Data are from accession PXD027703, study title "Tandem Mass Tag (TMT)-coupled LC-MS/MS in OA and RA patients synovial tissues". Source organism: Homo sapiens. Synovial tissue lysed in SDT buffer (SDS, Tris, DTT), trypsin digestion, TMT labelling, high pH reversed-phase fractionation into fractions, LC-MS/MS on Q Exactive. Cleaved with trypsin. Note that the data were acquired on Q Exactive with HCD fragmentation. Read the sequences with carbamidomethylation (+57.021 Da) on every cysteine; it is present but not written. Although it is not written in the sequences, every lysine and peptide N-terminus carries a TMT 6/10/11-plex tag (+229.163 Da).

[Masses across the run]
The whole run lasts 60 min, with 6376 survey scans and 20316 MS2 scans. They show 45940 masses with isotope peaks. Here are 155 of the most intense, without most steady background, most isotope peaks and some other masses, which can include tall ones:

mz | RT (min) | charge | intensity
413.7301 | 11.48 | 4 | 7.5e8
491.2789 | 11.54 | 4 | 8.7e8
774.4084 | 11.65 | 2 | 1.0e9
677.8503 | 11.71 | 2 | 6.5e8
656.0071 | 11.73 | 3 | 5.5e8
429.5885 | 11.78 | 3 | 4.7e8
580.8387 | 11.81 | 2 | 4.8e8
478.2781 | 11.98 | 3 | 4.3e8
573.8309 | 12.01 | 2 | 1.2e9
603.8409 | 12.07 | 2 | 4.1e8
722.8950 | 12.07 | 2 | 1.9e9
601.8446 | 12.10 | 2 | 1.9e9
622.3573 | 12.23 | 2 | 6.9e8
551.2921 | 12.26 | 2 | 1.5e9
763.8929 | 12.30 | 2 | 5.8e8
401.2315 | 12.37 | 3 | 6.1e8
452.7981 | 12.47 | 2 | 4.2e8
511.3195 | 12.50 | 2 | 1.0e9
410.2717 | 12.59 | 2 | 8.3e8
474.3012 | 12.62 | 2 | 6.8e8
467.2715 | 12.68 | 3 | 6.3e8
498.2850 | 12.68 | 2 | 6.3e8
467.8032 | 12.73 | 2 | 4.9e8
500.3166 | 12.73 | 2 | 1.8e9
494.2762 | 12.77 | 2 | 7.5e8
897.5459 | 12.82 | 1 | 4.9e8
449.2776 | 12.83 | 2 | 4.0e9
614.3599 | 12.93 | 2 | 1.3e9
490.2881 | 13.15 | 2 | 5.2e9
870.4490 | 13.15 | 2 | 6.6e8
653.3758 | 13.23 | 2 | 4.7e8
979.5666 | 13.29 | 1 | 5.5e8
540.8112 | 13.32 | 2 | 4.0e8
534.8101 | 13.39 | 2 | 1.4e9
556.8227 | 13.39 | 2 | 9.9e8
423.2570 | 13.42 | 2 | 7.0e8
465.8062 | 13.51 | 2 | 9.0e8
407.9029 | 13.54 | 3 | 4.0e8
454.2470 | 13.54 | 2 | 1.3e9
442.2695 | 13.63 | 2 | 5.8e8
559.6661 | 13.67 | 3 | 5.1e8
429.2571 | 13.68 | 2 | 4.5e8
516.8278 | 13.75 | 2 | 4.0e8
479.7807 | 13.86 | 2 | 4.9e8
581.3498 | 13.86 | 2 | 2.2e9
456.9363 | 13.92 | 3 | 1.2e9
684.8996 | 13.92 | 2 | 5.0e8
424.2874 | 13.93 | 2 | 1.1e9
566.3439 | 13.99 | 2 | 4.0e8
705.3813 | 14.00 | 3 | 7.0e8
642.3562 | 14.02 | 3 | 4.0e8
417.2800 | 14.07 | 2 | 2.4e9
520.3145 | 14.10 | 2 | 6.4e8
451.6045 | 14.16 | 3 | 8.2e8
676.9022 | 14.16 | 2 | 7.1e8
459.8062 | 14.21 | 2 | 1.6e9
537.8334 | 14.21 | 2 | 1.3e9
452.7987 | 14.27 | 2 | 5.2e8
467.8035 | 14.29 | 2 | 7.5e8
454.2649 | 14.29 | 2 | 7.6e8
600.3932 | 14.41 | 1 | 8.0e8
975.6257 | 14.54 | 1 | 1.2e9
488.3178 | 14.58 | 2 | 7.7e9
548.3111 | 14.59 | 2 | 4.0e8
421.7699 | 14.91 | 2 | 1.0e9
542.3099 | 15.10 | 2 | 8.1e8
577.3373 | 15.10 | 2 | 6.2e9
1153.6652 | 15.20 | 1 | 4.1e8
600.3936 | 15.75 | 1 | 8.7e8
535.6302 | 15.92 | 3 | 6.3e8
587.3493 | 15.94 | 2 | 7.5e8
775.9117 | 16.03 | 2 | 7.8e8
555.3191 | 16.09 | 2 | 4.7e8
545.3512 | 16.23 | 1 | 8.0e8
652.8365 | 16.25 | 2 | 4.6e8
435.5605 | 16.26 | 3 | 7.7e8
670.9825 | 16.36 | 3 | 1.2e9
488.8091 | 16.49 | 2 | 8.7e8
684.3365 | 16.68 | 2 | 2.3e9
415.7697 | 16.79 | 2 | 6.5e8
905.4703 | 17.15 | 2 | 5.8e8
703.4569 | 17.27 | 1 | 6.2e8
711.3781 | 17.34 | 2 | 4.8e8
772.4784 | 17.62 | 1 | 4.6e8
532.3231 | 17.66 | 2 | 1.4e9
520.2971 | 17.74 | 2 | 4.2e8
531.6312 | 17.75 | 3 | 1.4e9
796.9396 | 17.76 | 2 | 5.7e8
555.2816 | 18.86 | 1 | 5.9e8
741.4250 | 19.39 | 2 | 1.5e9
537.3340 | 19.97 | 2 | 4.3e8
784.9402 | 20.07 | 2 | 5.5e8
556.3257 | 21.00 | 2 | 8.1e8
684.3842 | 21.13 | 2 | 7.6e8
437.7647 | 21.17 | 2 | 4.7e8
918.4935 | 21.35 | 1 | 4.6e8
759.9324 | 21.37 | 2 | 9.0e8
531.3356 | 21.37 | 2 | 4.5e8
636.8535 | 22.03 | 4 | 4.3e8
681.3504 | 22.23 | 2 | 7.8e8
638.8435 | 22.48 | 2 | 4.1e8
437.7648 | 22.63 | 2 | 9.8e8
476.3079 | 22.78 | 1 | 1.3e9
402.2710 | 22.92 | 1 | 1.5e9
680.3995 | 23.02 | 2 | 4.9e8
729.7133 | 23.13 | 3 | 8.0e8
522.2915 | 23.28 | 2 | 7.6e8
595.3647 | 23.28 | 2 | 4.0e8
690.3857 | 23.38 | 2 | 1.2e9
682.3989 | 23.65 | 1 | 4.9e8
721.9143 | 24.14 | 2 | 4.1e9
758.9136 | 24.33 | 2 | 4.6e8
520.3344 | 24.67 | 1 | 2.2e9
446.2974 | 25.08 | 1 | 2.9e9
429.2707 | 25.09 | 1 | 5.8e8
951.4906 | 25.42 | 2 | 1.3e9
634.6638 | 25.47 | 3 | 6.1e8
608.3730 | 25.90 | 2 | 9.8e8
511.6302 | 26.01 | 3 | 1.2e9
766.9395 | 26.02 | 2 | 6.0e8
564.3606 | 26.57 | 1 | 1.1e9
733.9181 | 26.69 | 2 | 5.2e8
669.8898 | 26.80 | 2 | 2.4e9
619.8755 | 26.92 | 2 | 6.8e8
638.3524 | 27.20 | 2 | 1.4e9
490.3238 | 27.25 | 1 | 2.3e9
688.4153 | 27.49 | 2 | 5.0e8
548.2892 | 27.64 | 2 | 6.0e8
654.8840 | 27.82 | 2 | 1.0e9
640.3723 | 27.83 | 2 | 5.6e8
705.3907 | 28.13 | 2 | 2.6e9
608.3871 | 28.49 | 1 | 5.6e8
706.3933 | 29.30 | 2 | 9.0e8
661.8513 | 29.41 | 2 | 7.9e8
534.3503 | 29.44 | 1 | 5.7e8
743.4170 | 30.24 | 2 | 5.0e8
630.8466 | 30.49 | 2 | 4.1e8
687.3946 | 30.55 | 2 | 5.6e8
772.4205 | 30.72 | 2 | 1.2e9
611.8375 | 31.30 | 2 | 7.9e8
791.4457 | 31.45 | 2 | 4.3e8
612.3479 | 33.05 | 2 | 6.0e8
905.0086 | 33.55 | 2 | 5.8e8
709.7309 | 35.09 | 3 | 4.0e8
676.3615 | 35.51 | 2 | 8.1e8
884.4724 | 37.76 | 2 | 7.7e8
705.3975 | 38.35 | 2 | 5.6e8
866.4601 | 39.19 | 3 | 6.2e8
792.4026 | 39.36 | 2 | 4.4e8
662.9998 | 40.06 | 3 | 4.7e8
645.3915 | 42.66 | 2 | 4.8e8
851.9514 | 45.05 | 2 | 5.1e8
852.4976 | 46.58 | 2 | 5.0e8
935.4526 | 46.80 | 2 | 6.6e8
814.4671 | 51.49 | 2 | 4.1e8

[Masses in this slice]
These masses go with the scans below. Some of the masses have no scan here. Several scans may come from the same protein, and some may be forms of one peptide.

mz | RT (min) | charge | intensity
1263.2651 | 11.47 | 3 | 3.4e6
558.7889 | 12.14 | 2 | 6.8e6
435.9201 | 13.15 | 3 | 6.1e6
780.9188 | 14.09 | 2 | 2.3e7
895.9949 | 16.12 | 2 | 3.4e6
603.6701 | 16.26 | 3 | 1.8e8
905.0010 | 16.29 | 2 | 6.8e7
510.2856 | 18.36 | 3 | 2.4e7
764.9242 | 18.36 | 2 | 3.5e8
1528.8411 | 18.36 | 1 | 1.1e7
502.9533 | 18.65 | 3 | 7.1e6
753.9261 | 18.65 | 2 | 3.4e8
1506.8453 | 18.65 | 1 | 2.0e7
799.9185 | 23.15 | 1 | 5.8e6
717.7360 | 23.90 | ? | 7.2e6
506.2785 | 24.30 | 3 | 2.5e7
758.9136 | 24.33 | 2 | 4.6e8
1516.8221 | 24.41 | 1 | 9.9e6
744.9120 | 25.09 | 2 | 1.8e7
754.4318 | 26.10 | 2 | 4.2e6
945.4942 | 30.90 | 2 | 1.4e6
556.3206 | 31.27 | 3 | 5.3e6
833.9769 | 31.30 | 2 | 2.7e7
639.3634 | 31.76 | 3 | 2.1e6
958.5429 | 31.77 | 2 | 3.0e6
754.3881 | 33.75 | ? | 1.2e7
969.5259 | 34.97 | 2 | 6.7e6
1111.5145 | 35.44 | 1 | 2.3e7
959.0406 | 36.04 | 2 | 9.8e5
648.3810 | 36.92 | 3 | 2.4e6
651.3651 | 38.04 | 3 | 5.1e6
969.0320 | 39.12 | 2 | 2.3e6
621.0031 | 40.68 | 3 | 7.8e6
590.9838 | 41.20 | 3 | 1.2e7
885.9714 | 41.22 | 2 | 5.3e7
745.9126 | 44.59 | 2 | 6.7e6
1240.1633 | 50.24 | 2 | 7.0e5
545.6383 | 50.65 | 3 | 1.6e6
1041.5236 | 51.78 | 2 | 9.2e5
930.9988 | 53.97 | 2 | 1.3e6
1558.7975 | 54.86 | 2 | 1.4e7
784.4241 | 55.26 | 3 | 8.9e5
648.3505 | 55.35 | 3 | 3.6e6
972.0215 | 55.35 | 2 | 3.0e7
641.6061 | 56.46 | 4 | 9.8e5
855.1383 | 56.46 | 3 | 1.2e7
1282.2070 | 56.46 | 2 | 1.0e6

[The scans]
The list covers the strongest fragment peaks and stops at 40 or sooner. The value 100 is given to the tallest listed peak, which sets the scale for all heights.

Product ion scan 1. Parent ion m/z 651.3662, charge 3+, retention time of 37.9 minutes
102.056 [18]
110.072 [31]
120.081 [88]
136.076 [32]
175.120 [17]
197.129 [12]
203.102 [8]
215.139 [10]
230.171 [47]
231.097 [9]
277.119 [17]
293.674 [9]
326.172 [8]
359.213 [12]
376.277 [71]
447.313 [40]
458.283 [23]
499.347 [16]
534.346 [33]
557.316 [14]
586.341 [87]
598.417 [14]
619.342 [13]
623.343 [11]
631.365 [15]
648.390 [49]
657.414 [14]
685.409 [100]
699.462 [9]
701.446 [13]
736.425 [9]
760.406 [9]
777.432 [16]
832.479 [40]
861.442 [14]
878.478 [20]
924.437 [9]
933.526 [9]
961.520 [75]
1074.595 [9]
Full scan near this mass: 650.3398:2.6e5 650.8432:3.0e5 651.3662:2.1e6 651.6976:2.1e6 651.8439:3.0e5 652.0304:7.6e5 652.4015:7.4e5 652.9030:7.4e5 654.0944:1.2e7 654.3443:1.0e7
Match: EVQVFEITENSAK
P(correct): 99%
Protein: Collagen alpha-3(VI) chain (COL6A3, P12111)
Peak assignments: 685.41 -> b4; 120.08 -> Imm-F; 586.34 -> b3; 961.52 -> b6; 376.28 -> y1; 648.39 -> y4; 230.17 -> tag ion; 447.31 -> y2; 832.48 -> b5; 534.35 -> y3; 458.28 -> b2; 878.48 -> y6; 102.06 -> Imm-E; 277.12 -> internal-FE; 777.43 -> y5; 631.37 -> y4-NH3; 657.41 -> a4; 197.13 -> internal-IT-H2O; 359.21 -> b1; 215.14 -> internal-IT; 933.53 -> a6; 760.41 -> y5-NH3; 231.10 -> internal-TE; 203.10 -> internal-TE-CO

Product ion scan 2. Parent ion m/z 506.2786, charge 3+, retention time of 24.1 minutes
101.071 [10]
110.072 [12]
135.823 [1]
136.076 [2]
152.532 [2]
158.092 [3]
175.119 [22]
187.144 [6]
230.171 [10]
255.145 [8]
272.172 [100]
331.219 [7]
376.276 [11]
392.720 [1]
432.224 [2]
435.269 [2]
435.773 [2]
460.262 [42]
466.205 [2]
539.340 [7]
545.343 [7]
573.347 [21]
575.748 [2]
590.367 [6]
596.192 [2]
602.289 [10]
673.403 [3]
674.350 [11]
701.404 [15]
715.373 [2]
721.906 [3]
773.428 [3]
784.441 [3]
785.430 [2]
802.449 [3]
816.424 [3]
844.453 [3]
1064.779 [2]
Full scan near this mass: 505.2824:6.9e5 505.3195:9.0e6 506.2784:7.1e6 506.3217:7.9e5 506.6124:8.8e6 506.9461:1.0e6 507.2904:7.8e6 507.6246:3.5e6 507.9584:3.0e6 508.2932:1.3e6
Match: TELQTITNDPR
P(correct): 99%
Protein: Collagen alpha-3(VI) chain (COL6A3, P12111)
Peak assignments: 272.17 -> y2; 460.26 -> b2; 175.12 -> y1; 573.35 -> b3; 701.40 -> b4; 602.29 -> y5; 101.07 -> Imm-Q; 230.17 -> tag ion; 255.15 -> y2-NH3; 331.22 -> b1; 545.34 -> a3; 784.44 -> b5-H2O; 802.45 -> b5; 816.42 -> y7; 158.09 -> y1-NH3; 785.43 -> b5-NH3; 715.37 -> y6

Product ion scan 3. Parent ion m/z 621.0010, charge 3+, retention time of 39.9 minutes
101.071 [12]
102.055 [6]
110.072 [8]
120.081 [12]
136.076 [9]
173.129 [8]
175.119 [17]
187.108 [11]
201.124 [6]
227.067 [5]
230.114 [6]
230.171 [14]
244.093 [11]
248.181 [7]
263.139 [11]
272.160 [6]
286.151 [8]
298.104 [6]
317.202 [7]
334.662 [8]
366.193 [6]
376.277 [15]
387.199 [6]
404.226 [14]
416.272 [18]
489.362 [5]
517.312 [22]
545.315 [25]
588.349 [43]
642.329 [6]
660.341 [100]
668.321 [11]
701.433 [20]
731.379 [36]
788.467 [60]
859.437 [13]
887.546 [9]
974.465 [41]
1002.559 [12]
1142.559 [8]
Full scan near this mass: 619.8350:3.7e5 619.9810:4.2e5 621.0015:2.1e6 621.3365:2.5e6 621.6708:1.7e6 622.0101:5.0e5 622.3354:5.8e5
Match: SVEDAQDVSLALTQR
P(correct): 99%
Protein: Collagen alpha-3(VI) chain (COL6A3, P12111)
Peak assignments: 660.34 -> b4; 788.47 -> y7; 588.35 -> y5; 974.47 -> b7; 731.38 -> b5; 545.32 -> b3; 517.31 -> y4; 701.43 -> y6; 416.27 -> b2; 175.12 -> y1; 230.17 -> tag ion; 404.23 -> y3; 859.44 -> b6; 101.07 -> Imm-Q; 1002.56 -> y9; 244.09 -> internal-QD; 187.11 -> internal-VS; 173.13 -> internal-SL-CO; 1142.56 -> b9-H2O; 286.15 -> y2-NH3; 317.20 -> b1; 230.11 -> internal-TQ; 387.20 -> y3-NH3; 201.12 -> internal-SL; 102.06 -> Imm-E; 642.33 -> b4-H2O; 272.16 -> internal-SLA

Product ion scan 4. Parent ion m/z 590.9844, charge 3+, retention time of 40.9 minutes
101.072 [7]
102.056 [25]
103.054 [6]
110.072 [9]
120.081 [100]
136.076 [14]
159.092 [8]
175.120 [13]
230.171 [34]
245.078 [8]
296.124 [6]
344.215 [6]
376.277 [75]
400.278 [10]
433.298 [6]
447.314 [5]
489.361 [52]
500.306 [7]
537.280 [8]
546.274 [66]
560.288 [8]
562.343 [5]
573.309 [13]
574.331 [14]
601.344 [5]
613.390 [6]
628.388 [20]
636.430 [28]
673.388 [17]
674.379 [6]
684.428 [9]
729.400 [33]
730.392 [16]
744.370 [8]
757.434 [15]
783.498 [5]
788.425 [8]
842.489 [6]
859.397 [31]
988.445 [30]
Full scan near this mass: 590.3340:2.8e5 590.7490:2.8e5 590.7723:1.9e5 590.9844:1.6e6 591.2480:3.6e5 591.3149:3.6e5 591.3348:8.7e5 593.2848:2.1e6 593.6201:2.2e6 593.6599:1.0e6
Match: NSDPTDEFFLK
P(correct): 99%
Protein: Collagen alpha-3(VI) chain (COL6A3, P12111)
Peak assignments: 120.08 -> Imm-F; 376.28 -> y1; 546.27 -> b3; 489.36 -> y2; 230.17 -> tag ion; 859.40 -> b6; 988.45 -> b7; 636.43 -> y3; 102.06 -> Imm-E; 744.37 -> b5; 245.08 -> internal-DE; 344.22 -> b1; 783.50 -> y4

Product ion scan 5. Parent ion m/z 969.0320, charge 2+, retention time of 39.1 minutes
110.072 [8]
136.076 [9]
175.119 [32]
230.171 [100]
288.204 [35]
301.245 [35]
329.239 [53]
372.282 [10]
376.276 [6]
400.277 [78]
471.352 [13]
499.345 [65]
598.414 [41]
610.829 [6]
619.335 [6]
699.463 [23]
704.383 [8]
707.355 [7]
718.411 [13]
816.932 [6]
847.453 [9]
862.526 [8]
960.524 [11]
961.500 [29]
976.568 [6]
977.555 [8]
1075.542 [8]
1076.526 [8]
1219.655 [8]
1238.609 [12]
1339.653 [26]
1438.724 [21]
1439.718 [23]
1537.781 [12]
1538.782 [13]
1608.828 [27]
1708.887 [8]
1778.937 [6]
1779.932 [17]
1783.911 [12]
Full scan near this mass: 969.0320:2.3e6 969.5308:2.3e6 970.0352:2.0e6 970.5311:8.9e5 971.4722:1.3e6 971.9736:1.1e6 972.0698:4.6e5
Match: VAVVTYNNEVTTEIR
P(correct): 99%
Protein: Collagen alpha-3(VI) chain (COL6A3, P12111)
Peak assignments: 230.17 -> tag ion; 400.28 -> b2; 499.35 -> b3; 329.24 -> b1; 598.41 -> b4; 288.20 -> y2; 301.25 -> a1; 175.12 -> y1; 961.50 -> y8; 1608.83 -> y14; 1339.65 -> y11; 699.46 -> b5; 1439.72 -> y12 M+1; 1438.72 -> y12; 471.35 -> a3; 718.41 -> y6; 1538.78 -> y13 M+1; 1238.61 -> y10; 1537.78 -> y13; 960.52 -> parent-NH3(2+); 372.28 -> a2; 847.45 -> y7; 136.08 -> Imm-Y; 862.53 -> b6; 1219.66 -> b9; 1075.54 -> y9; 976.57 -> b7

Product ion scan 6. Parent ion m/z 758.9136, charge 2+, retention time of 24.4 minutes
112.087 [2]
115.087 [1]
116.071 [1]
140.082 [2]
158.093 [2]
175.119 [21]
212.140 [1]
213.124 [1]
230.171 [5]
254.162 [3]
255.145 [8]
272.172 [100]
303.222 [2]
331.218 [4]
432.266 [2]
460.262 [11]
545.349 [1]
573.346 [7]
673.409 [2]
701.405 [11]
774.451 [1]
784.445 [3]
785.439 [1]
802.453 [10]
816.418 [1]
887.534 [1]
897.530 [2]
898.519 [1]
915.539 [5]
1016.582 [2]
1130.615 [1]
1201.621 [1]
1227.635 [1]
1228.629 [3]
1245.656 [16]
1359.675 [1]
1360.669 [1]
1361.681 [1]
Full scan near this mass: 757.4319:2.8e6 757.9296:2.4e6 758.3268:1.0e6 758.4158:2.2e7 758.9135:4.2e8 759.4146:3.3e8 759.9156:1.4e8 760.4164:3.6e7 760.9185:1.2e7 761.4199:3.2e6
Same neutral mass as scan 2, in a different charge state and at about the same time. Recurring here: that scan's b1, b2, b3, b4, b5, y1, y2 and y7.
Match: TELQTITNDPR
P(correct): 99%
Protein: Collagen alpha-3(VI) chain (COL6A3, P12111)
Peak assignments: 272.17 -> y2; 175.12 -> y1; 1245.66 -> b9; 460.26 -> b2; 701.41 -> b4; 802.45 -> b5; 255.15 -> y2-NH3; 573.35 -> b3; 230.17 -> tag ion; 915.54 -> b6; 331.22 -> b1; 254.16 -> y2-H2O; 1228.63 -> b9-NH3; 784.45 -> b5-H2O; 158.09 -> y1-NH3; 897.53 -> b6-H2O; 432.27 -> a2; 673.41 -> a4; 1016.58 -> b7; 112.09 -> Imm-R-NH3; 303.22 -> a1; 545.35 -> a3; 1227.64 -> b9-H2O; 898.52 -> b6-NH3; 816.42 -> y7

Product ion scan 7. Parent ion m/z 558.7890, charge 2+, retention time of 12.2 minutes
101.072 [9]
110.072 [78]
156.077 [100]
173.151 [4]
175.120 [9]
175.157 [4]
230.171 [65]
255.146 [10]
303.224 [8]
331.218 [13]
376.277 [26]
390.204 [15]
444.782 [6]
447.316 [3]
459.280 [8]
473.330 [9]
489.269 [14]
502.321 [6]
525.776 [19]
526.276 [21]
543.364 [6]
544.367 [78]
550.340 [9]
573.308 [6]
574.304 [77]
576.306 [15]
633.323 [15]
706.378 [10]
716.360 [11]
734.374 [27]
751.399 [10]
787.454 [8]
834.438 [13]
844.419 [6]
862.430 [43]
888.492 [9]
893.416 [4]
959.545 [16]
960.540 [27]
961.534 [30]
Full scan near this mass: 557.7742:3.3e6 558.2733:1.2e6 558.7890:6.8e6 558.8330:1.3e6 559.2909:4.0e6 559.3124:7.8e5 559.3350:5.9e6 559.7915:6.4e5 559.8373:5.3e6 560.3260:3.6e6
Match: CVSGTQVH
P(correct): 99%
Protein: Lysosome-associated membrane glycoprotein 1 (LAMP1, P11279)
Peak assignments: 156.08 -> y1; 110.07 -> Imm-H; 230.17 -> tag ion; 862.43 -> b6; 734.37 -> b5; 633.32 -> b4; 390.20 -> b1; 576.31 -> b3; 489.27 -> b2; 834.44 -> a6; 716.36 -> b5-H2O; 255.15 -> y2; 706.38 -> a5; 101.07 -> Imm-Q; 844.42 -> b6-H2O

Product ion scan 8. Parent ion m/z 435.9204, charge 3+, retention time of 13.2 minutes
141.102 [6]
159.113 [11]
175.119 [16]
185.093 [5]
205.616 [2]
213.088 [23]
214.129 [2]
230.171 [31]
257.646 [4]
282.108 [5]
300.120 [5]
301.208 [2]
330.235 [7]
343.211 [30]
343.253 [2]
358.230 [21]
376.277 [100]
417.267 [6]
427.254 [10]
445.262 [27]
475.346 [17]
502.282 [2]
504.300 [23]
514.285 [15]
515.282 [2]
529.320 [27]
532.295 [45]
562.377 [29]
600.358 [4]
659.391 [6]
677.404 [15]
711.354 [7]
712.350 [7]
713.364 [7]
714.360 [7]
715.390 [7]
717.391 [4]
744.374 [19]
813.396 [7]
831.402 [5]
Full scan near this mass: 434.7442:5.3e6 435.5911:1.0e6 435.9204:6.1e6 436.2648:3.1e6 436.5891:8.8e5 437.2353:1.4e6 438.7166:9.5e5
Match: QSSPDSVK
P(correct): 99%
Protein: Collagen alpha-3(VI) chain (COL6A3, P12111)
Peak assignments: 376.28 -> y1; 532.30 -> b3; 230.17 -> tag ion; 562.38 -> y3; 445.26 -> b2; 504.30 -> a3; 213.09 -> internal-PD; 358.23 -> b1; 744.37 -> b5; 475.35 -> y2; 677.40 -> y4; 514.29 -> b3-H2O; 427.25 -> b2-H2O; 813.40 -> b6-H2O; 330.24 -> a1; 659.39 -> y4-H2O; 417.27 -> a2; 831.40 -> b6; 185.09 -> internal-SP; 300.12 -> internal-SPD; 282.11 -> internal-SPD-H2O

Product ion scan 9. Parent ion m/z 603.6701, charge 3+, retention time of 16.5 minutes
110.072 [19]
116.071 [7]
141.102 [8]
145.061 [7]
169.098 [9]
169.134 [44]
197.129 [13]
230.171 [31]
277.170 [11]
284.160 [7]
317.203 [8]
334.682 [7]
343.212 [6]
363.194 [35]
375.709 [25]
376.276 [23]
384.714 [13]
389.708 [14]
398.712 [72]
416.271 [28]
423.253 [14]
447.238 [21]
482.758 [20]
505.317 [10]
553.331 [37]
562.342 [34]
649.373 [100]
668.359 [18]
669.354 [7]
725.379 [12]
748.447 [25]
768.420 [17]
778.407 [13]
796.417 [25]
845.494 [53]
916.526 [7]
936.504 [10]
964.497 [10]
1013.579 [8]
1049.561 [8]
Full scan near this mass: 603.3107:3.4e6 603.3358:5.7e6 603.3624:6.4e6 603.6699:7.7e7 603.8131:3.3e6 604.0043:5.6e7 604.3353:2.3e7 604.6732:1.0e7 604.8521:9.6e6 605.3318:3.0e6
Match: SVHN(+0.98)GAPAPVSGEK
P(correct): 99%
Protein: Collagen alpha-3(VI) chain (COL6A3, P12111)
Peak assignments: 649.37 -> y4; 398.71 -> b6(2+); 845.49 -> y6; 169.13 -> internal-PV-CO; 553.33 -> b3; 363.19 -> b5(2+); 562.34 -> y3; 230.17 -> tag ion; 416.27 -> b2; 748.45 -> y5; 796.42 -> b6; 376.28 -> y1; 447.24 -> b7(2+); 482.76 -> b8(2+); 110.07 -> Imm-H; 668.36 -> b4; 768.42 -> a6; 423.25 -> y6(2+); 389.71 -> b6-H2O(2+); 778.41 -> b6-H2O; 197.13 -> internal-PV; 725.38 -> b5; 277.17 -> b3(2+); 505.32 -> y2; 169.10 -> internal-AP; 1013.58 -> y8; 317.20 -> b1; 141.10 -> internal-AP-CO; 284.16 -> internal-PVS; 145.06 -> internal-SG; 916.53 -> y7; 334.68 -> b4(2+)

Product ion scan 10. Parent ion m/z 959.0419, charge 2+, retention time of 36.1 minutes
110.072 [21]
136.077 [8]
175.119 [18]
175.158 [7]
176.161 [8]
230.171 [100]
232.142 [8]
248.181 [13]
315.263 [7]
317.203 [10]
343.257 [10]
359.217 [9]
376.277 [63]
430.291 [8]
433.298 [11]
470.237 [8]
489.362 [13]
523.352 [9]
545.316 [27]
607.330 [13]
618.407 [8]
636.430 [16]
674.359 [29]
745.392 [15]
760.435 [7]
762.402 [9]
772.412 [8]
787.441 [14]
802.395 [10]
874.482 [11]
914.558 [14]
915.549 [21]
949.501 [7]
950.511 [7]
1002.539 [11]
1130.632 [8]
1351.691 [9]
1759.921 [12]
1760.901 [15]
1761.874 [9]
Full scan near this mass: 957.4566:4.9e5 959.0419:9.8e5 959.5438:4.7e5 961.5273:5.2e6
Match: SLDEISQPAQELK via the M+1 peak
P(correct): 75%
Runners-up: SLDEISQPAQ(+0.98)ELK (prob. 15%)
Protein: Collagen alpha-3(VI) chain (COL6A3, P12111)
Peak assignments (first sequence): 230.17 -> tag ion; 376.28 -> y1; 674.36 -> b4; 545.32 -> b3; 787.44 -> b5; 914.56 -> y6; 489.36 -> y2; 874.48 -> b6; 1002.54 -> b7; 317.20 -> b1; 430.29 -> b2; 618.41 -> y3

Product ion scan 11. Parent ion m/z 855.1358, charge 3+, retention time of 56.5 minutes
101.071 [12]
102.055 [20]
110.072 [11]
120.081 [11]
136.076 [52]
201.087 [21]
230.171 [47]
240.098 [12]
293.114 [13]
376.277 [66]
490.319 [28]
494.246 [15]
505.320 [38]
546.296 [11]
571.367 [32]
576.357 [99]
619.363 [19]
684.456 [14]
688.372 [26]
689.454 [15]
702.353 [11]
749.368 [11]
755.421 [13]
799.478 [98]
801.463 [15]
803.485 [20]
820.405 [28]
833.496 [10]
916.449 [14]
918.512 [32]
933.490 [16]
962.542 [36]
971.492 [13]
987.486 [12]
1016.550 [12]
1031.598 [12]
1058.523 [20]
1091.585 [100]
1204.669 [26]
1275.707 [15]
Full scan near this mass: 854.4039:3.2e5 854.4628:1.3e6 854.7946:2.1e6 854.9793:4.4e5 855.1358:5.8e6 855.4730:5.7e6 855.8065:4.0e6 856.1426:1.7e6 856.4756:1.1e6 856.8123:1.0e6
Match: LLDLDYELAEQLDNIAEK
P(correct): 99%
Protein: Collagen alpha-3(VI) chain (COL6A3, P12111)
Peak assignments: 1091.59 -> b7; 576.36 -> y3; 799.48 -> b5; 376.28 -> y1; 136.08 -> Imm-Y; 230.17 -> tag ion; 505.32 -> y2; 962.54 -> b6; 918.51 -> y6; 571.37 -> b3; 1204.67 -> b8; 201.09 -> internal-AE; 102.06 -> Imm-E; 803.49 -> y5; 1275.71 -> b9; 684.46 -> b4; 293.11 -> internal-YE; 1031.60 -> y7; 101.07 -> Imm-Q

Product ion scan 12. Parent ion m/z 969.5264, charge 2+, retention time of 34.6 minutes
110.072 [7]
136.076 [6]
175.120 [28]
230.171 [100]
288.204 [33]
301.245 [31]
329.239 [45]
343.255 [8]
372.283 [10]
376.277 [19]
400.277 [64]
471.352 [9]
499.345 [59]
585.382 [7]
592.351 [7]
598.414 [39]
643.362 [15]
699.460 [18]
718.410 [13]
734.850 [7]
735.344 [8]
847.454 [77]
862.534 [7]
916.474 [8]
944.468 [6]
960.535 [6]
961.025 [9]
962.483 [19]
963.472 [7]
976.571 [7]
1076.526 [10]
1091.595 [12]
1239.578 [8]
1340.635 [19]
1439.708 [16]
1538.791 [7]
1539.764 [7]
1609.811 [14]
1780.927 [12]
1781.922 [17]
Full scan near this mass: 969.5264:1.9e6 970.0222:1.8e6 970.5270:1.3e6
Compared with scan 5, the neutral mass is about 0.99 Da heavier. Shared peaks include scan 5's b4, b5, b6, b7, y1, y2, y6 and y7. Shifted by that mass: scan 5's y8 to 962.48, y9 to 1076.53, y10 to 1239.58, y11 to 1340.64, y12 to 1439.71.
Match: VAVVTYNN(+0.98)EVTTEIR
P(correct): 99%
Protein: Collagen alpha-3(VI) chain (COL6A3, P12111)
Peak assignments: 230.17 -> tag ion; 847.45 -> y7; 400.28 -> b2; 499.35 -> b3; 329.24 -> b1; 598.41 -> b4; 288.20 -> y2; 301.25 -> a1; 175.12 -> y1; 1340.64 -> y11; 962.48 -> y8; 699.46 -> b5; 1439.71 -> y12; 1609.81 -> y14; 718.41 -> y6; 1091.60 -> b8; 372.28 -> a2; 1076.53 -> y9; 471.35 -> a3; 1239.58 -> y10; 976.57 -> b7; 862.53 -> b6; 136.08 -> Imm-Y; 944.47 -> y8-H2O

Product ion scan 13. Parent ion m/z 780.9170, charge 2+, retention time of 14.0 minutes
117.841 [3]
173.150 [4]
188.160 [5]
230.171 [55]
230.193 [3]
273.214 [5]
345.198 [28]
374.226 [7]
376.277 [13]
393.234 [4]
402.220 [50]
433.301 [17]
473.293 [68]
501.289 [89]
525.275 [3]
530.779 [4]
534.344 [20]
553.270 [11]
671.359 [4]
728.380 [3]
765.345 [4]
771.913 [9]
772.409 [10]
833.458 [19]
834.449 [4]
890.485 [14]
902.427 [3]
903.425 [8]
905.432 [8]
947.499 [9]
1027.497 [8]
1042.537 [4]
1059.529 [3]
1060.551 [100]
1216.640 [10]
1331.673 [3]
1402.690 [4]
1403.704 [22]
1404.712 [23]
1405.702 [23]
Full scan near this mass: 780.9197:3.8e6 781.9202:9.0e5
Match: DGVP(+15.99)GGP(+15.99)GETGK
P(correct): 75%
Protein: Collagen alpha-3(VI) chain (COL6A3, P12111), if the peptide is right
Peak assignments: 1060.55 -> y9; 501.29 -> b3; 473.29 -> a3; 230.17 -> tag ion; 402.22 -> b2; 345.20 -> b1; 534.34 -> y3; 833.46 -> y6; 433.30 -> y2; 890.49 -> y7; 376.28 -> y1; 1216.64 -> y11; 772.41 -> parent-NH3(2+); 771.91 -> parent-H2O(2+); 947.50 -> y8; 1027.50 -> b9; 374.23 -> a2; 530.78 -> y9(2+); 1042.54 -> y9-H2O; 671.36 -> b5; 728.38 -> b6

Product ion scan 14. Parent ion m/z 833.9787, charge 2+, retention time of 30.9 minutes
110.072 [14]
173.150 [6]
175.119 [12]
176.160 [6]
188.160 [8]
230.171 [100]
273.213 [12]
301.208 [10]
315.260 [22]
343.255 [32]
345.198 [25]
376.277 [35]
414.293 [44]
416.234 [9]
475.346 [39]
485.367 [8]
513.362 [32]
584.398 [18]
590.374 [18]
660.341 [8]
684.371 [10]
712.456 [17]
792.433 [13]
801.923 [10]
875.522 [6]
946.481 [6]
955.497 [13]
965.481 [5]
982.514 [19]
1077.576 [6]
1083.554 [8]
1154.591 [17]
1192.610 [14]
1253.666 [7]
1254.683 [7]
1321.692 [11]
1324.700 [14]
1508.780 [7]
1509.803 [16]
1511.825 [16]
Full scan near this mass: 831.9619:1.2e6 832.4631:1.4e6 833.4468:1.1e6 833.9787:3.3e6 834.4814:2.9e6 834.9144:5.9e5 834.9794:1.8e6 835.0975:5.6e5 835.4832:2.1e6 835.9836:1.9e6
Match: IAVAQYSDDVK
P(correct): 99%
Protein: Collagen alpha-3(VI) chain (COL6A3, P12111)
Peak assignments: 230.17 -> tag ion; 414.29 -> b2; 475.35 -> y2; 376.28 -> y1; 513.36 -> b3; 343.26 -> b1; 315.26 -> a1; 584.40 -> b4; 590.37 -> y3; 712.46 -> b5; 1154.59 -> y8; 1192.61 -> b9; 1324.70 -> y10; 792.43 -> y5; 955.50 -> y6; 1083.55 -> y7; 485.37 -> a3; 1253.67 -> y9; 1077.58 -> b8; 875.52 -> b6

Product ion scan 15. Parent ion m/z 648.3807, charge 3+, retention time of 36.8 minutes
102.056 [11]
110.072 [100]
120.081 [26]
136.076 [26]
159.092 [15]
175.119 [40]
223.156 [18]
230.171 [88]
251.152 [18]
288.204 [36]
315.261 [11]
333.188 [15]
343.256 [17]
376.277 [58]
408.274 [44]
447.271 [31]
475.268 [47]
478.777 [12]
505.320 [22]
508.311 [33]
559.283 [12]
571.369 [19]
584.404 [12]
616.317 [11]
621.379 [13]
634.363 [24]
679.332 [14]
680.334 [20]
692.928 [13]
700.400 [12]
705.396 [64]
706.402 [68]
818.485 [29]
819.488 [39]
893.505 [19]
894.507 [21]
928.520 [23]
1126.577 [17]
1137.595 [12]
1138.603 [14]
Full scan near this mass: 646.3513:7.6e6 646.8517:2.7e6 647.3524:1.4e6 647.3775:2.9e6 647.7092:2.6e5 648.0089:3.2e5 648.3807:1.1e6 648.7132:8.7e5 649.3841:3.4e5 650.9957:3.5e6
Match: IIDELN(+0.98)VKPEGTR
P(correct): 98%
Protein: Collagen alpha-3(VI) chain (COL6A3, P12111)
Peak assignments: 230.17 -> tag ion; 175.12 -> y1; 508.31 -> y7(2+); 928.52 -> b6; 571.37 -> b3; 343.26 -> b1; 333.19 -> y3; 692.93 -> b8(2+); 559.28 -> y5; 315.26 -> a1; 102.06 -> Imm-E

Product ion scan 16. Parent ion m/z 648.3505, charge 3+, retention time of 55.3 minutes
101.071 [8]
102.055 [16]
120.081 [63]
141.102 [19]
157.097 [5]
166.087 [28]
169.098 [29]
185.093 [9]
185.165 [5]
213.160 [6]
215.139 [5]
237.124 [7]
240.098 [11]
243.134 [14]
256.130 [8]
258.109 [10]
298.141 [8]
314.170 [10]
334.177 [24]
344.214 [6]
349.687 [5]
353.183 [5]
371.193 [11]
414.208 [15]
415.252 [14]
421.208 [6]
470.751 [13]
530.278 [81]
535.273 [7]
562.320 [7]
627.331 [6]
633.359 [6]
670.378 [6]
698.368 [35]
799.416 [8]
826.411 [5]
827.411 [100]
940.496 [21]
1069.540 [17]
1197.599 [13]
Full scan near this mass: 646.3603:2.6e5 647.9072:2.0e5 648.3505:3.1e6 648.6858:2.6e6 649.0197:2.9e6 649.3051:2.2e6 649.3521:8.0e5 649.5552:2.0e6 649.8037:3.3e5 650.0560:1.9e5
Match: NADPAELEQIVLSPAF
P(correct): 99%
Protein: Collagen alpha-3(VI) chain (COL6A3, P12111)
Peak assignments: 827.41 -> b6; 530.28 -> b3; 120.08 -> Imm-F; 698.37 -> b5; 169.10 -> internal-PA; 166.09 -> y1; 334.18 -> y3; 940.50 -> b7; 141.10 -> internal-PA-CO; 1069.54 -> b8; 102.06 -> Imm-E; 415.25 -> b2; 243.13 -> internal-EL; 1197.60 -> b9; 240.10 -> internal-EQ-H2O; 371.19 -> internal-LEQ; 258.11 -> internal-EQ; 314.17 -> internal-AEL; 185.09 -> internal-SP; 298.14 -> internal-PAE; 799.42 -> a6; 101.07 -> Imm-Q; 256.13 -> internal-SPA; 237.12 -> y2; 670.38 -> a5; 344.21 -> b1; 627.33 -> b4; 633.36 -> y6; 213.16 -> internal-IV; 421.21 -> y4; 215.14 -> internal-EL-CO; 157.10 -> internal-SP-CO; 353.18 -> internal-LEQ-H2O; 185.17 -> internal-IV-CO

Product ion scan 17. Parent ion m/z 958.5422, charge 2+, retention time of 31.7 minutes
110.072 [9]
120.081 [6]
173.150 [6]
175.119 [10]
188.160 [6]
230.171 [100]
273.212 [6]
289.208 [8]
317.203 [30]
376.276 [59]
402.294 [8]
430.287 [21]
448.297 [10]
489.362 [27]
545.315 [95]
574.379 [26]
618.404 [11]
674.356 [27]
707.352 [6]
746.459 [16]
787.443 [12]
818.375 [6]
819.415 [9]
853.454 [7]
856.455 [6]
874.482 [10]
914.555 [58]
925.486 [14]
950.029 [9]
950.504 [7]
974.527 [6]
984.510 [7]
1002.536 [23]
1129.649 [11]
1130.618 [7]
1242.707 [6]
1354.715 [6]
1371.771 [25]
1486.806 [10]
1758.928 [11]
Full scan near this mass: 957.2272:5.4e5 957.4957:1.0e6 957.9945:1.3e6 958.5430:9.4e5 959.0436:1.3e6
Match: SLDEISQPAQELK
P(correct): 99%
Protein: Collagen alpha-3(VI) chain (COL6A3, P12111)
Peak assignments: 230.17 -> tag ion; 545.32 -> b3; 376.28 -> y1; 914.56 -> y6; 317.20 -> b1; 489.36 -> y2; 674.36 -> b4; 1371.77 -> y10; 1002.54 -> b7; 430.29 -> b2; 746.46 -> y4; 787.44 -> b5; 618.40 -> y3; 1129.65 -> y8; 874.48 -> b6; 1486.81 -> y11; 950.03 -> parent-NH3(2+); 402.29 -> a2; 289.21 -> a1

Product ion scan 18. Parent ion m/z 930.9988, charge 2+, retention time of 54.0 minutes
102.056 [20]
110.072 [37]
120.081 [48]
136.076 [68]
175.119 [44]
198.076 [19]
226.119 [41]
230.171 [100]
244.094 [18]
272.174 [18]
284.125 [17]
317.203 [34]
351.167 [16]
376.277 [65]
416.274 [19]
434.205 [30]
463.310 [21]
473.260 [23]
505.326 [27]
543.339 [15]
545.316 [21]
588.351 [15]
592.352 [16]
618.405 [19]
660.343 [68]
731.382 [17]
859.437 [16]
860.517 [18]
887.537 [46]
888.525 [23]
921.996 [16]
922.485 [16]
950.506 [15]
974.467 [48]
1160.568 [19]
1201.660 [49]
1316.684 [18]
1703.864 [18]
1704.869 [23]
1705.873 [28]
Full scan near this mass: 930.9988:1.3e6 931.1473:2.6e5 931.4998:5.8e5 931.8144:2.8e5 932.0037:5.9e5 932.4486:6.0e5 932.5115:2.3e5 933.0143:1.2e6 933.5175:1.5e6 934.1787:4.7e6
Same neutral mass as scan 3, in a different charge state, but 14 min later. Recurring here: that scan's b2, b3, b4, b5, b6, b7, y1 and y5.
Match: SVEDAQDVSLALTQR
P(correct): 99%
Protein: Collagen alpha-3(VI) chain (COL6A3, P12111)
Peak assignments: 230.17 -> tag ion; 660.34 -> b4; 1201.66 -> y11; 974.47 -> b7; 887.54 -> y8; 175.12 -> y1; 317.20 -> b1; 545.32 -> b3; 102.06 -> Imm-E; 416.27 -> b2; 1160.57 -> b9; 1316.68 -> y12; 731.38 -> b5; 859.44 -> b6; 922.00 -> parent-H2O(2+); 922.49 -> parent-NH3(2+); 588.35 -> y5

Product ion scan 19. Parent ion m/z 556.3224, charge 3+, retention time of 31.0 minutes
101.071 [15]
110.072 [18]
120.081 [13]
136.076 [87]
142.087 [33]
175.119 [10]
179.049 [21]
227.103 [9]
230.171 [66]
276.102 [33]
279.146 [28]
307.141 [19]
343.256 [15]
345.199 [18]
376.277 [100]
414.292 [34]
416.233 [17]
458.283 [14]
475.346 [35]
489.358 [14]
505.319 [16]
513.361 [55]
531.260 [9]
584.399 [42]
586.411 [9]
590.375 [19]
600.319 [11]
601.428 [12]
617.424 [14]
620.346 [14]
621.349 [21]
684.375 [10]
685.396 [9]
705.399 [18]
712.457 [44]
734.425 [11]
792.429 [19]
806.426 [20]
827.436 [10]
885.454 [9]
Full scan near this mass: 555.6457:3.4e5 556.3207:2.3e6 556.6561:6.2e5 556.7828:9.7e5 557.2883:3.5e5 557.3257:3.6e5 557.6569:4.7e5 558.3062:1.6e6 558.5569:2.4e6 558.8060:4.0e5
Same neutral mass as scan 14, in a different charge state and at about the same time. Shared peaks include scan 14's b2, b3, b4, b5, y1, y2, y3 and y5.
Match: IAVAQYSDDVK
P(correct): 99%
Protein: Collagen alpha-3(VI) chain (COL6A3, P12111)
Peak assignments: 376.28 -> y1; 136.08 -> Imm-Y; 230.17 -> tag ion; 513.36 -> b3; 712.46 -> b5; 584.40 -> b4; 475.35 -> y2; 414.29 -> b2; 792.43 -> y5; 590.38 -> y3; 705.40 -> y4; 343.26 -> b1; 101.07 -> Imm-Q

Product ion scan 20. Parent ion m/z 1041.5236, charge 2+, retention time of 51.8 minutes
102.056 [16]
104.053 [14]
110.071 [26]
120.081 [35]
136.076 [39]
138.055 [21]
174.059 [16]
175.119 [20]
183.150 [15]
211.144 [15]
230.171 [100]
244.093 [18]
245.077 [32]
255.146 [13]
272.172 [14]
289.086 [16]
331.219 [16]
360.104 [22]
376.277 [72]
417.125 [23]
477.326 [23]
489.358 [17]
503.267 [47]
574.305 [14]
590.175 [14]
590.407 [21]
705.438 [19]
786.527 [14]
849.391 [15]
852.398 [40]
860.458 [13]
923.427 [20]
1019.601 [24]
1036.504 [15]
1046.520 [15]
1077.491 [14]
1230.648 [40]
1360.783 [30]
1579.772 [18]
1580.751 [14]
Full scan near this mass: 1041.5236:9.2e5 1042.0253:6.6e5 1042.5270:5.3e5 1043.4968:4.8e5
Match: TGDAYDAIGELFAEQPR
P(correct): 99%
Protein: Sorting nexin-18 (SNX18, Q96RF0)
Peak assignments: 230.17 -> tag ion; 503.27 -> b3; 1230.65 -> y11; 852.40 -> b6; 136.08 -> Imm-Y; 120.08 -> Imm-F; 923.43 -> b7; 175.12 -> y1; 244.09 -> internal-GDA; 1579.77 -> y14; 102.06 -> Imm-E; 331.22 -> b1; 1036.50 -> b8; 1046.52 -> y9; 272.17 -> y2; 574.31 -> b4; 255.15 -> y2-NH3; 860.46 -> y7

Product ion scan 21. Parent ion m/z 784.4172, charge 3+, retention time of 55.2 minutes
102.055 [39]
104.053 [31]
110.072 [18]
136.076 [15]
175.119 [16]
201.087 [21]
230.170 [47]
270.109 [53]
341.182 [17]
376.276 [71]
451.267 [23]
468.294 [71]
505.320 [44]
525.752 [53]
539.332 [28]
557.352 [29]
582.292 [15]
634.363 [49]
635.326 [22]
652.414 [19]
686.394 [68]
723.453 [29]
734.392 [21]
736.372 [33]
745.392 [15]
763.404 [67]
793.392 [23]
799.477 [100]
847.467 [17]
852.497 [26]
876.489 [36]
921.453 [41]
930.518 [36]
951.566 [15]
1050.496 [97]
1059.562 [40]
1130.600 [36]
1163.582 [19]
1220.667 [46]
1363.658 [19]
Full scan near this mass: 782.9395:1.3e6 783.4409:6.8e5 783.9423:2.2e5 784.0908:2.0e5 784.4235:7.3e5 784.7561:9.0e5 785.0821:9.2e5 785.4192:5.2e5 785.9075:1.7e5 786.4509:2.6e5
Match: no confident match

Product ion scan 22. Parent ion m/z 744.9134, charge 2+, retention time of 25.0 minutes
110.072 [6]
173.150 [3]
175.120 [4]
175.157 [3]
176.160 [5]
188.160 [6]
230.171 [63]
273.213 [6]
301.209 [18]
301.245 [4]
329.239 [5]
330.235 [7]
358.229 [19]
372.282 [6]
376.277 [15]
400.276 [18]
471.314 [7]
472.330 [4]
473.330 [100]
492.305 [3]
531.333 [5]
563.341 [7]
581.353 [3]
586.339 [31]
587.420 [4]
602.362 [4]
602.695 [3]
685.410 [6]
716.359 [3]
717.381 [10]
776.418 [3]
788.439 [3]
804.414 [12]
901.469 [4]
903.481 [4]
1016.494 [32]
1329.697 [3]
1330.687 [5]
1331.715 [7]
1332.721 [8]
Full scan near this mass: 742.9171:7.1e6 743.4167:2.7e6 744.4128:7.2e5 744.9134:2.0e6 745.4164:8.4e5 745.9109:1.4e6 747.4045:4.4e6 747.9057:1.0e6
Match: QLDMSPDPK
P(correct): 99%
Protein: Collagen alpha-3(VI) chain (COL6A3, P12111)
Peak assignments: 473.33 -> y2; 230.17 -> tag ion; 1016.49 -> b7; 586.34 -> b3; 358.23 -> b1; 376.28 -> y1; 804.41 -> b5; 717.38 -> b4; 330.24 -> a1; 471.31 -> b2; 685.41 -> y4; 901.47 -> b6; 903.48 -> y6; 776.42 -> a5

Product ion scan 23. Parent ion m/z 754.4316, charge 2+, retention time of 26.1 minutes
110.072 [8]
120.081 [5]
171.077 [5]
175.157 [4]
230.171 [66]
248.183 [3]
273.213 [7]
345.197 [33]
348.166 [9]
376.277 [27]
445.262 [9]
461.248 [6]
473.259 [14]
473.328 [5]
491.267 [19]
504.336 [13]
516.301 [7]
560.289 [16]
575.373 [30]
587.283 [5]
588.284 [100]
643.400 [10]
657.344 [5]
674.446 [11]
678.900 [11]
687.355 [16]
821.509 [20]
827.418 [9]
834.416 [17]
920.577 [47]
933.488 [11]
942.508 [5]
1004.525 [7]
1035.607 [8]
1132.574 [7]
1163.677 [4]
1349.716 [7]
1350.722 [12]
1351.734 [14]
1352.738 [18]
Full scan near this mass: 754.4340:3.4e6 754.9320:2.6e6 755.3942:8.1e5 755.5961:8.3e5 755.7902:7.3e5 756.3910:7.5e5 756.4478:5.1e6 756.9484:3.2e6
Match: DQN(+0.98)VFVAQK
P(correct): 99%
Protein: Collagen alpha-3(VI) chain (COL6A3, P12111)
Peak assignments: 588.28 -> b3; 230.17 -> tag ion; 920.58 -> y6; 345.20 -> b1; 575.37 -> y3; 376.28 -> y1; 821.51 -> y5; 834.42 -> b5; 560.29 -> a3; 687.36 -> b4; 473.26 -> b2; 504.34 -> y2; 674.45 -> y4; 933.49 -> b6; 445.26 -> a2; 1035.61 -> y7; 1004.53 -> b7; 1132.57 -> b8; 120.08 -> Imm-F; 1163.68 -> y8

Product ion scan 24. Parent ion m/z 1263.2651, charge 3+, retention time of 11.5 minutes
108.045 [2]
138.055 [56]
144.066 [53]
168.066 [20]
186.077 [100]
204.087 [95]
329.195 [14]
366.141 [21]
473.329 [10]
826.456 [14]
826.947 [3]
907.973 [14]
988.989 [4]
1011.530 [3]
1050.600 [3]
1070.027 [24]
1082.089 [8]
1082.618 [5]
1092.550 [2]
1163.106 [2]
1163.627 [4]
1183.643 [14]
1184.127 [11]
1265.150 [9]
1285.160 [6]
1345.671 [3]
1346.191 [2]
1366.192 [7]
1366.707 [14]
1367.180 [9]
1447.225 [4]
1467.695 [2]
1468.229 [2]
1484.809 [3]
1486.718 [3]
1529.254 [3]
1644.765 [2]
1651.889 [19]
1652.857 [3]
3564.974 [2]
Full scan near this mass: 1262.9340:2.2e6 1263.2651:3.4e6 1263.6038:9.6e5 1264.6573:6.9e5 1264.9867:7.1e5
Match: none found

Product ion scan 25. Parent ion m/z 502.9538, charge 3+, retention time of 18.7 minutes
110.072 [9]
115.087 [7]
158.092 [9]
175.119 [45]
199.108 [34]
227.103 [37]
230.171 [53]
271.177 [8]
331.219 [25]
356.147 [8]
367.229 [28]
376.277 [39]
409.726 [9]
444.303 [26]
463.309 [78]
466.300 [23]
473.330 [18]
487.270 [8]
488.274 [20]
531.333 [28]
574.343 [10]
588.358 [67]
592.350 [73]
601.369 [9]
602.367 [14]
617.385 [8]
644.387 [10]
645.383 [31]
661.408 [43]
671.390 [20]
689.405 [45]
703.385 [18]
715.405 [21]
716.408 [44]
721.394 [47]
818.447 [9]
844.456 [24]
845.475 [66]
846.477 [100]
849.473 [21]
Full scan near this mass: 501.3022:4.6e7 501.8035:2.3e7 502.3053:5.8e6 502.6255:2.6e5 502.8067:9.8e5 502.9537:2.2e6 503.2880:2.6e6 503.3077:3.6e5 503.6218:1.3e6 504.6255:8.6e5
Match: TLSGTPEESK
P(correct): 99%
Protein: a variant or close relative of Collagen alpha-3(VI) chain (COL6A3, P12111)
Peak assignments: 463.31 -> y2; 592.35 -> y3; 588.36 -> b4; 230.17 -> tag ion; 721.39 -> y4; 689.41 -> b5; 661.41 -> a5; 376.28 -> y1; 227.10 -> internal-PE; 199.11 -> internal-TP; 531.33 -> b3; 444.30 -> b2; 331.22 -> b1; 671.39 -> b5-H2O; 703.39 -> y4-H2O; 574.34 -> y3-H2O; 409.73 -> y5(2+); 818.45 -> y5; 356.15 -> internal-PEE

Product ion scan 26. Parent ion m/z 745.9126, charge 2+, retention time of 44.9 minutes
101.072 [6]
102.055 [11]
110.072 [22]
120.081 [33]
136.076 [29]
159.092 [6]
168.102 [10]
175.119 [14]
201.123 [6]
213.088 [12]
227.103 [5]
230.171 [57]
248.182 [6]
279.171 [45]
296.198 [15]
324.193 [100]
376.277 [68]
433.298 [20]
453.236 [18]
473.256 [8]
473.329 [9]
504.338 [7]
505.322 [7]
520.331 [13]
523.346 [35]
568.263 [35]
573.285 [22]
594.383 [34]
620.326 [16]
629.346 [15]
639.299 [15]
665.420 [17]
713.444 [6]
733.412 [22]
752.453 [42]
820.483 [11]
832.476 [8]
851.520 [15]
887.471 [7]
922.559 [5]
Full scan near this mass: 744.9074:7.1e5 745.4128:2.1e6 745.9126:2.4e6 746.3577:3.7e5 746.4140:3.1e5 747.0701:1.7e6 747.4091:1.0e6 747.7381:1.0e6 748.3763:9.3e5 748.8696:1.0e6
Match: unidentified

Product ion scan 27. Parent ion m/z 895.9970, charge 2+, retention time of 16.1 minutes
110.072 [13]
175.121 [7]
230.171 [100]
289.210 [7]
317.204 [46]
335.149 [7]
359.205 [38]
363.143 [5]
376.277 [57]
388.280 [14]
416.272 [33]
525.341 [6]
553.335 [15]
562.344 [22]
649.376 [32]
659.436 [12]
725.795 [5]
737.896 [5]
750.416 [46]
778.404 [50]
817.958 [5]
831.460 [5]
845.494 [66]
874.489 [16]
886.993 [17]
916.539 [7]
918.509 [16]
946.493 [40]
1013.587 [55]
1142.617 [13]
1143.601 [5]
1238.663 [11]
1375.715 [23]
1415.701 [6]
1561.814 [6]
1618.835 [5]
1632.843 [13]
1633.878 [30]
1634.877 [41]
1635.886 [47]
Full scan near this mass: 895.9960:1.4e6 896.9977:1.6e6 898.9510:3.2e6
Compared with scan 9, this peptide measures about 18.01 Da lighter. The peaks in common include scan 9's b2, b3, y1, y3, y4, y6, y7 and y8. Shifted by that mass: that scan's b6 to 778.40.
Match: SVHN(-17.03)GAPAPVSGEK
P(correct): 70%
Protein: Collagen alpha-3(VI) chain (COL6A3, P12111), if the peptide is right
Peak assignments: 230.17 -> tag ion; 845.49 -> y6; 376.28 -> y1; 1013.59 -> y8; 778.40 -> b6; 317.20 -> b1; 750.42 -> a6; 946.49 -> b8; 416.27 -> b2; 649.38 -> y4; 1375.72 -> y12; 562.34 -> y3; 886.99 -> parent-H2O(2+); 553.34 -> b3; 388.28 -> a2; 1142.62 -> b10; 110.07 -> Imm-H; 1238.66 -> y11; 916.54 -> y7; 289.21 -> a1; 1415.70 -> b13; 525.34 -> a3; 363.14 -> internal-HN(-17.03)GA; 737.90 -> y13(2+)

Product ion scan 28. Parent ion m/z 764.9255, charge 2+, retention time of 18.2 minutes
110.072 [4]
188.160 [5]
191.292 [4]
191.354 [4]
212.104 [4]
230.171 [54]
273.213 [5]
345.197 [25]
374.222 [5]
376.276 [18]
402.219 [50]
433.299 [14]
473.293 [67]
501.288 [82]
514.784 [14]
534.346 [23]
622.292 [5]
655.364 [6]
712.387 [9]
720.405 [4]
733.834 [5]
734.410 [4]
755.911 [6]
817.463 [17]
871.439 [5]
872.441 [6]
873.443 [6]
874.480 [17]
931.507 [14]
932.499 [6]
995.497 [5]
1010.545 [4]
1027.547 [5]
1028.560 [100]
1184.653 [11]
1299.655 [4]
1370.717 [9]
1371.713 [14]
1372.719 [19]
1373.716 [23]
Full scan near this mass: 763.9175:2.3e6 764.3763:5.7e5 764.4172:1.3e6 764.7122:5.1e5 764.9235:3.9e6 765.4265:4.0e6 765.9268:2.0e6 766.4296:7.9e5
Match: DGVPGGPGETGK
P(correct): 99%
Protein: Collagen alpha-3(VI) chain (COL6A3, P12111)
Peak assignments: 1028.56 -> y9; 501.29 -> b3; 473.29 -> a3; 230.17 -> tag ion; 402.22 -> b2; 345.20 -> b1; 534.35 -> y3; 376.28 -> y1; 874.48 -> y7; 817.46 -> y6; 514.78 -> y9(2+); 433.30 -> y2; 931.51 -> y8; 1184.65 -> y11; 712.39 -> b6; 755.91 -> parent-H2O(2+); 655.36 -> b5; 374.22 -> a2; 995.50 -> b9; 720.41 -> y5; 1010.55 -> y9-H2O; 212.10 -> internal-PGG

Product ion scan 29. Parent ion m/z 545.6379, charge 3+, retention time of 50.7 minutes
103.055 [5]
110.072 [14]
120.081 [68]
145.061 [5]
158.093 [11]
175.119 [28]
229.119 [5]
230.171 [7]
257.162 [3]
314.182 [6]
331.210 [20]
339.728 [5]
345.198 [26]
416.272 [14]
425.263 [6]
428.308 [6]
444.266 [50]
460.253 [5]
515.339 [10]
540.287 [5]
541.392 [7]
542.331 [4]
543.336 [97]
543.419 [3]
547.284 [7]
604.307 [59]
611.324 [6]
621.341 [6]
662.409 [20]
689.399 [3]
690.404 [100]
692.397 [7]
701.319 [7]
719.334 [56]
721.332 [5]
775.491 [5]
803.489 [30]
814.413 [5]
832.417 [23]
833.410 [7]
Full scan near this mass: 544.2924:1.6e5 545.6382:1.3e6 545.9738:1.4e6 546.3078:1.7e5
Match: DVVFLLDGSEGVR
P(correct): 99%
Protein: Collagen alpha-3(VI) chain (COL6A3, P12111)
Peak assignments: 690.40 -> b4; 543.34 -> b3; 120.08 -> Imm-F; 604.31 -> y6; 719.33 -> y7; 444.27 -> b2; 803.49 -> b5; 175.12 -> y1; 345.20 -> b1; 832.42 -> y8; 331.21 -> y3; 662.41 -> a4; 416.27 -> a2; 158.09 -> y1-NH3; 515.34 -> a3; 547.28 -> y5; 701.32 -> y7-H2O; 230.17 -> tag ion; 314.18 -> y3-NH3; 460.25 -> y4; 229.12 -> internal-LD; 775.49 -> a5; 145.06 -> internal-GS; 814.41 -> y8-H2O; 257.16 -> y2-NH3

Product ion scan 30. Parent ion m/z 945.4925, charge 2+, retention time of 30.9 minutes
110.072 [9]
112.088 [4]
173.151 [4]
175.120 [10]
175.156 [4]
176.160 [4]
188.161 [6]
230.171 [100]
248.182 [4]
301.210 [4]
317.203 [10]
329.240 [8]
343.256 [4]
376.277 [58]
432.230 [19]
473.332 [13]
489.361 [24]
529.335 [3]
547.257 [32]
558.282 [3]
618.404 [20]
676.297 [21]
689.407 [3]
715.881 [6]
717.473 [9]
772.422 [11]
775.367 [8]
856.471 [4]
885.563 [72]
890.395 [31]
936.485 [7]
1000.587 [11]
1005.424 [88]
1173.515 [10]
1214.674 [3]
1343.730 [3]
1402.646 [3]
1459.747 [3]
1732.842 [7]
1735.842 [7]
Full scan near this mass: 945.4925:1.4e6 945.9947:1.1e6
Match: SDDEVDDPAVELK
P(correct): 99%
Protein: Collagen alpha-3(VI) chain (COL6A3, P12111)
Peak assignments: 230.17 -> tag ion; 1005.42 -> b7; 885.56 -> y6; 376.28 -> y1; 547.26 -> b3; 890.40 -> b6; 489.36 -> y2; 676.30 -> b4; 618.40 -> y3; 432.23 -> b2; 1000.59 -> y7; 317.20 -> b1; 1173.52 -> b9; 717.47 -> y4; 775.37 -> b5; 936.49 -> parent-H2O(2+); 1343.73 -> y10

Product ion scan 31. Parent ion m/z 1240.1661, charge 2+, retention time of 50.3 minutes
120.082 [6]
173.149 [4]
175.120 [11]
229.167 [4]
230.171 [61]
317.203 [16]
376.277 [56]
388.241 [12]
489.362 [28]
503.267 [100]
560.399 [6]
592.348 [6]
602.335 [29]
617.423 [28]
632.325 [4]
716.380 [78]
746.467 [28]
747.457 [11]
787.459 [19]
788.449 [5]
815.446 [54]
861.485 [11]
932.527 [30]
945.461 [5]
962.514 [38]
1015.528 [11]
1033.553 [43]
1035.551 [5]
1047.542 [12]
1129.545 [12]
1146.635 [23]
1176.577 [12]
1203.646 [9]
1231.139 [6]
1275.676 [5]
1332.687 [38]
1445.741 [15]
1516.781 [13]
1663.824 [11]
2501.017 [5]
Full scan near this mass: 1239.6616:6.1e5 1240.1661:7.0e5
Match: SADVNVFAIGVEDADEGALK via the M+1 peak
P(correct): 99%
Protein: Collagen alpha-3(VI) chain (COL6A3, P12111)
Peak assignments: 503.27 -> b3; 716.38 -> b5; 230.17 -> tag ion; 376.28 -> y1; 815.45 -> b6; 1033.55 -> b8; 962.51 -> b7; 1332.69 -> y11; 932.53 -> y7; 602.34 -> b4; 746.47 -> y5; 489.36 -> y2; 617.42 -> y4; 1146.64 -> b9; 317.20 -> b1; 1047.54 -> y8; 388.24 -> b2; 861.49 -> y6; 1015.53 -> b8-H2O; 1203.65 -> b10; 560.40 -> y3; 120.08 -> Imm-F; 1231.14 -> parent-NH3(2+); 1275.68 -> y10

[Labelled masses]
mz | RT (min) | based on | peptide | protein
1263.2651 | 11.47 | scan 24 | unassigned | -
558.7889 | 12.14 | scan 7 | CVSGTQVH | LAMP1
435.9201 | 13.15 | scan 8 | QSSPDSVK | COL6A3
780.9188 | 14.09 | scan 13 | DGVP(+15.99)GGP(+15.99)GETGK (uncertain) | COL6A3, if the peptide is right
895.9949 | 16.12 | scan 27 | SVHN(-17.03)GAPAPVSGEK (uncertain) | COL6A3, if the peptide is right
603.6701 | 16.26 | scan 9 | SVHN(+0.98)GAPAPVSGEK | COL6A3
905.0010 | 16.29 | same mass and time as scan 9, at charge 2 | SVHN(+0.98)GAPAPVSGEK | COL6A3
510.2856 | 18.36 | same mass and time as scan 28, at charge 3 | DGVPGGPGETGK | COL6A3
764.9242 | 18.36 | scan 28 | DGVPGGPGETGK | COL6A3
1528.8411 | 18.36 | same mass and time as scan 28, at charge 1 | DGVPGGPGETGK | COL6A3
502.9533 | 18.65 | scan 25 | TLSGTPEESK | a variant or close relative of COL6A3
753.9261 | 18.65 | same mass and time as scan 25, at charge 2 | TLSGTPEESK | a variant or close relative of COL6A3
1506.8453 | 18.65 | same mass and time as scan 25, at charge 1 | TLSGTPEESK | a variant or close relative of COL6A3
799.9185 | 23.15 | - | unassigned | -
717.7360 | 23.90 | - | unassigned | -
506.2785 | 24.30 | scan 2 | TELQTITNDPR | COL6A3
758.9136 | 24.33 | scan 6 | TELQTITNDPR | COL6A3
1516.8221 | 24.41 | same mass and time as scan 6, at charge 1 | TELQTITNDPR | COL6A3
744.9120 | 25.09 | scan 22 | QLDMSPDPK | COL6A3
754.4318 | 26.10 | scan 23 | DQN(+0.98)VFVAQK | COL6A3
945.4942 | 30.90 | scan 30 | SDDEVDDPAVELK | COL6A3
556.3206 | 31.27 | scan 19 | IAVAQYSDDVK | COL6A3
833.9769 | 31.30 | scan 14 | IAVAQYSDDVK | COL6A3
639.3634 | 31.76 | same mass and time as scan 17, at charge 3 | SLDEISQPAQELK | COL6A3
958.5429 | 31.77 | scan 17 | SLDEISQPAQELK | COL6A3
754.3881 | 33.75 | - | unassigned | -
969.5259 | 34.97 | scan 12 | VAVVTYNN(+0.98)EVTTEIR | COL6A3
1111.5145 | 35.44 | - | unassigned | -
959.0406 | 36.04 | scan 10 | SLDEISQPAQELK via the M+1 peak (uncertain) | COL6A3
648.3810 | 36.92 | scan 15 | IIDELN(+0.98)VKPEGTR | COL6A3
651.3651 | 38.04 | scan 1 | EVQVFEITENSAK | COL6A3
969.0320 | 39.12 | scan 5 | VAVVTYNNEVTTEIR | COL6A3
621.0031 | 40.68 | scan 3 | SVEDAQDVSLALTQR | COL6A3
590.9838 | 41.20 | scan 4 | NSDPTDEFFLK | COL6A3
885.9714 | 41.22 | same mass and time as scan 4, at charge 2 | NSDPTDEFFLK | COL6A3
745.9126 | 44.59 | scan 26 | unassigned | -
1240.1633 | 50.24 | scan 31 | SADVNVFAIGVEDADEGALK via the M+1 peak | COL6A3
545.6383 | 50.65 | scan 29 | DVVFLLDGSEGVR | COL6A3
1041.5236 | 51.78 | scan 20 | TGDAYDAIGELFAEQPR | SNX18
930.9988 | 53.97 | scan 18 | SVEDAQDVSLALTQR | COL6A3
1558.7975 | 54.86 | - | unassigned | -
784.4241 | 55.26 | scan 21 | unassigned | -
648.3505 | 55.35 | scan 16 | NADPAELEQIVLSPAF | COL6A3
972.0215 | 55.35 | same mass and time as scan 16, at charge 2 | NADPAELEQIVLSPAF | COL6A3
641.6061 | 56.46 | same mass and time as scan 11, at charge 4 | LLDLDYELAEQLDNIAEK | COL6A3
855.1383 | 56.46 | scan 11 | LLDLDYELAEQLDNIAEK | COL6A3
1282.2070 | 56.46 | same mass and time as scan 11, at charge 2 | LLDLDYELAEQLDNIAEK | COL6A3

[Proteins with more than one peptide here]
- Scans 1, 2, 3, 4, 5, 6, 8, 9, 10, 11, 12, 14, 15, 16, 17, 18, 19, 22, 23, 25, 28, 29, 30 and 31: 19 peptides of Collagen alpha-3(VI) chain (COL6A3, P12111) or of its close relatives. Scans 13 and 27 may belong here too.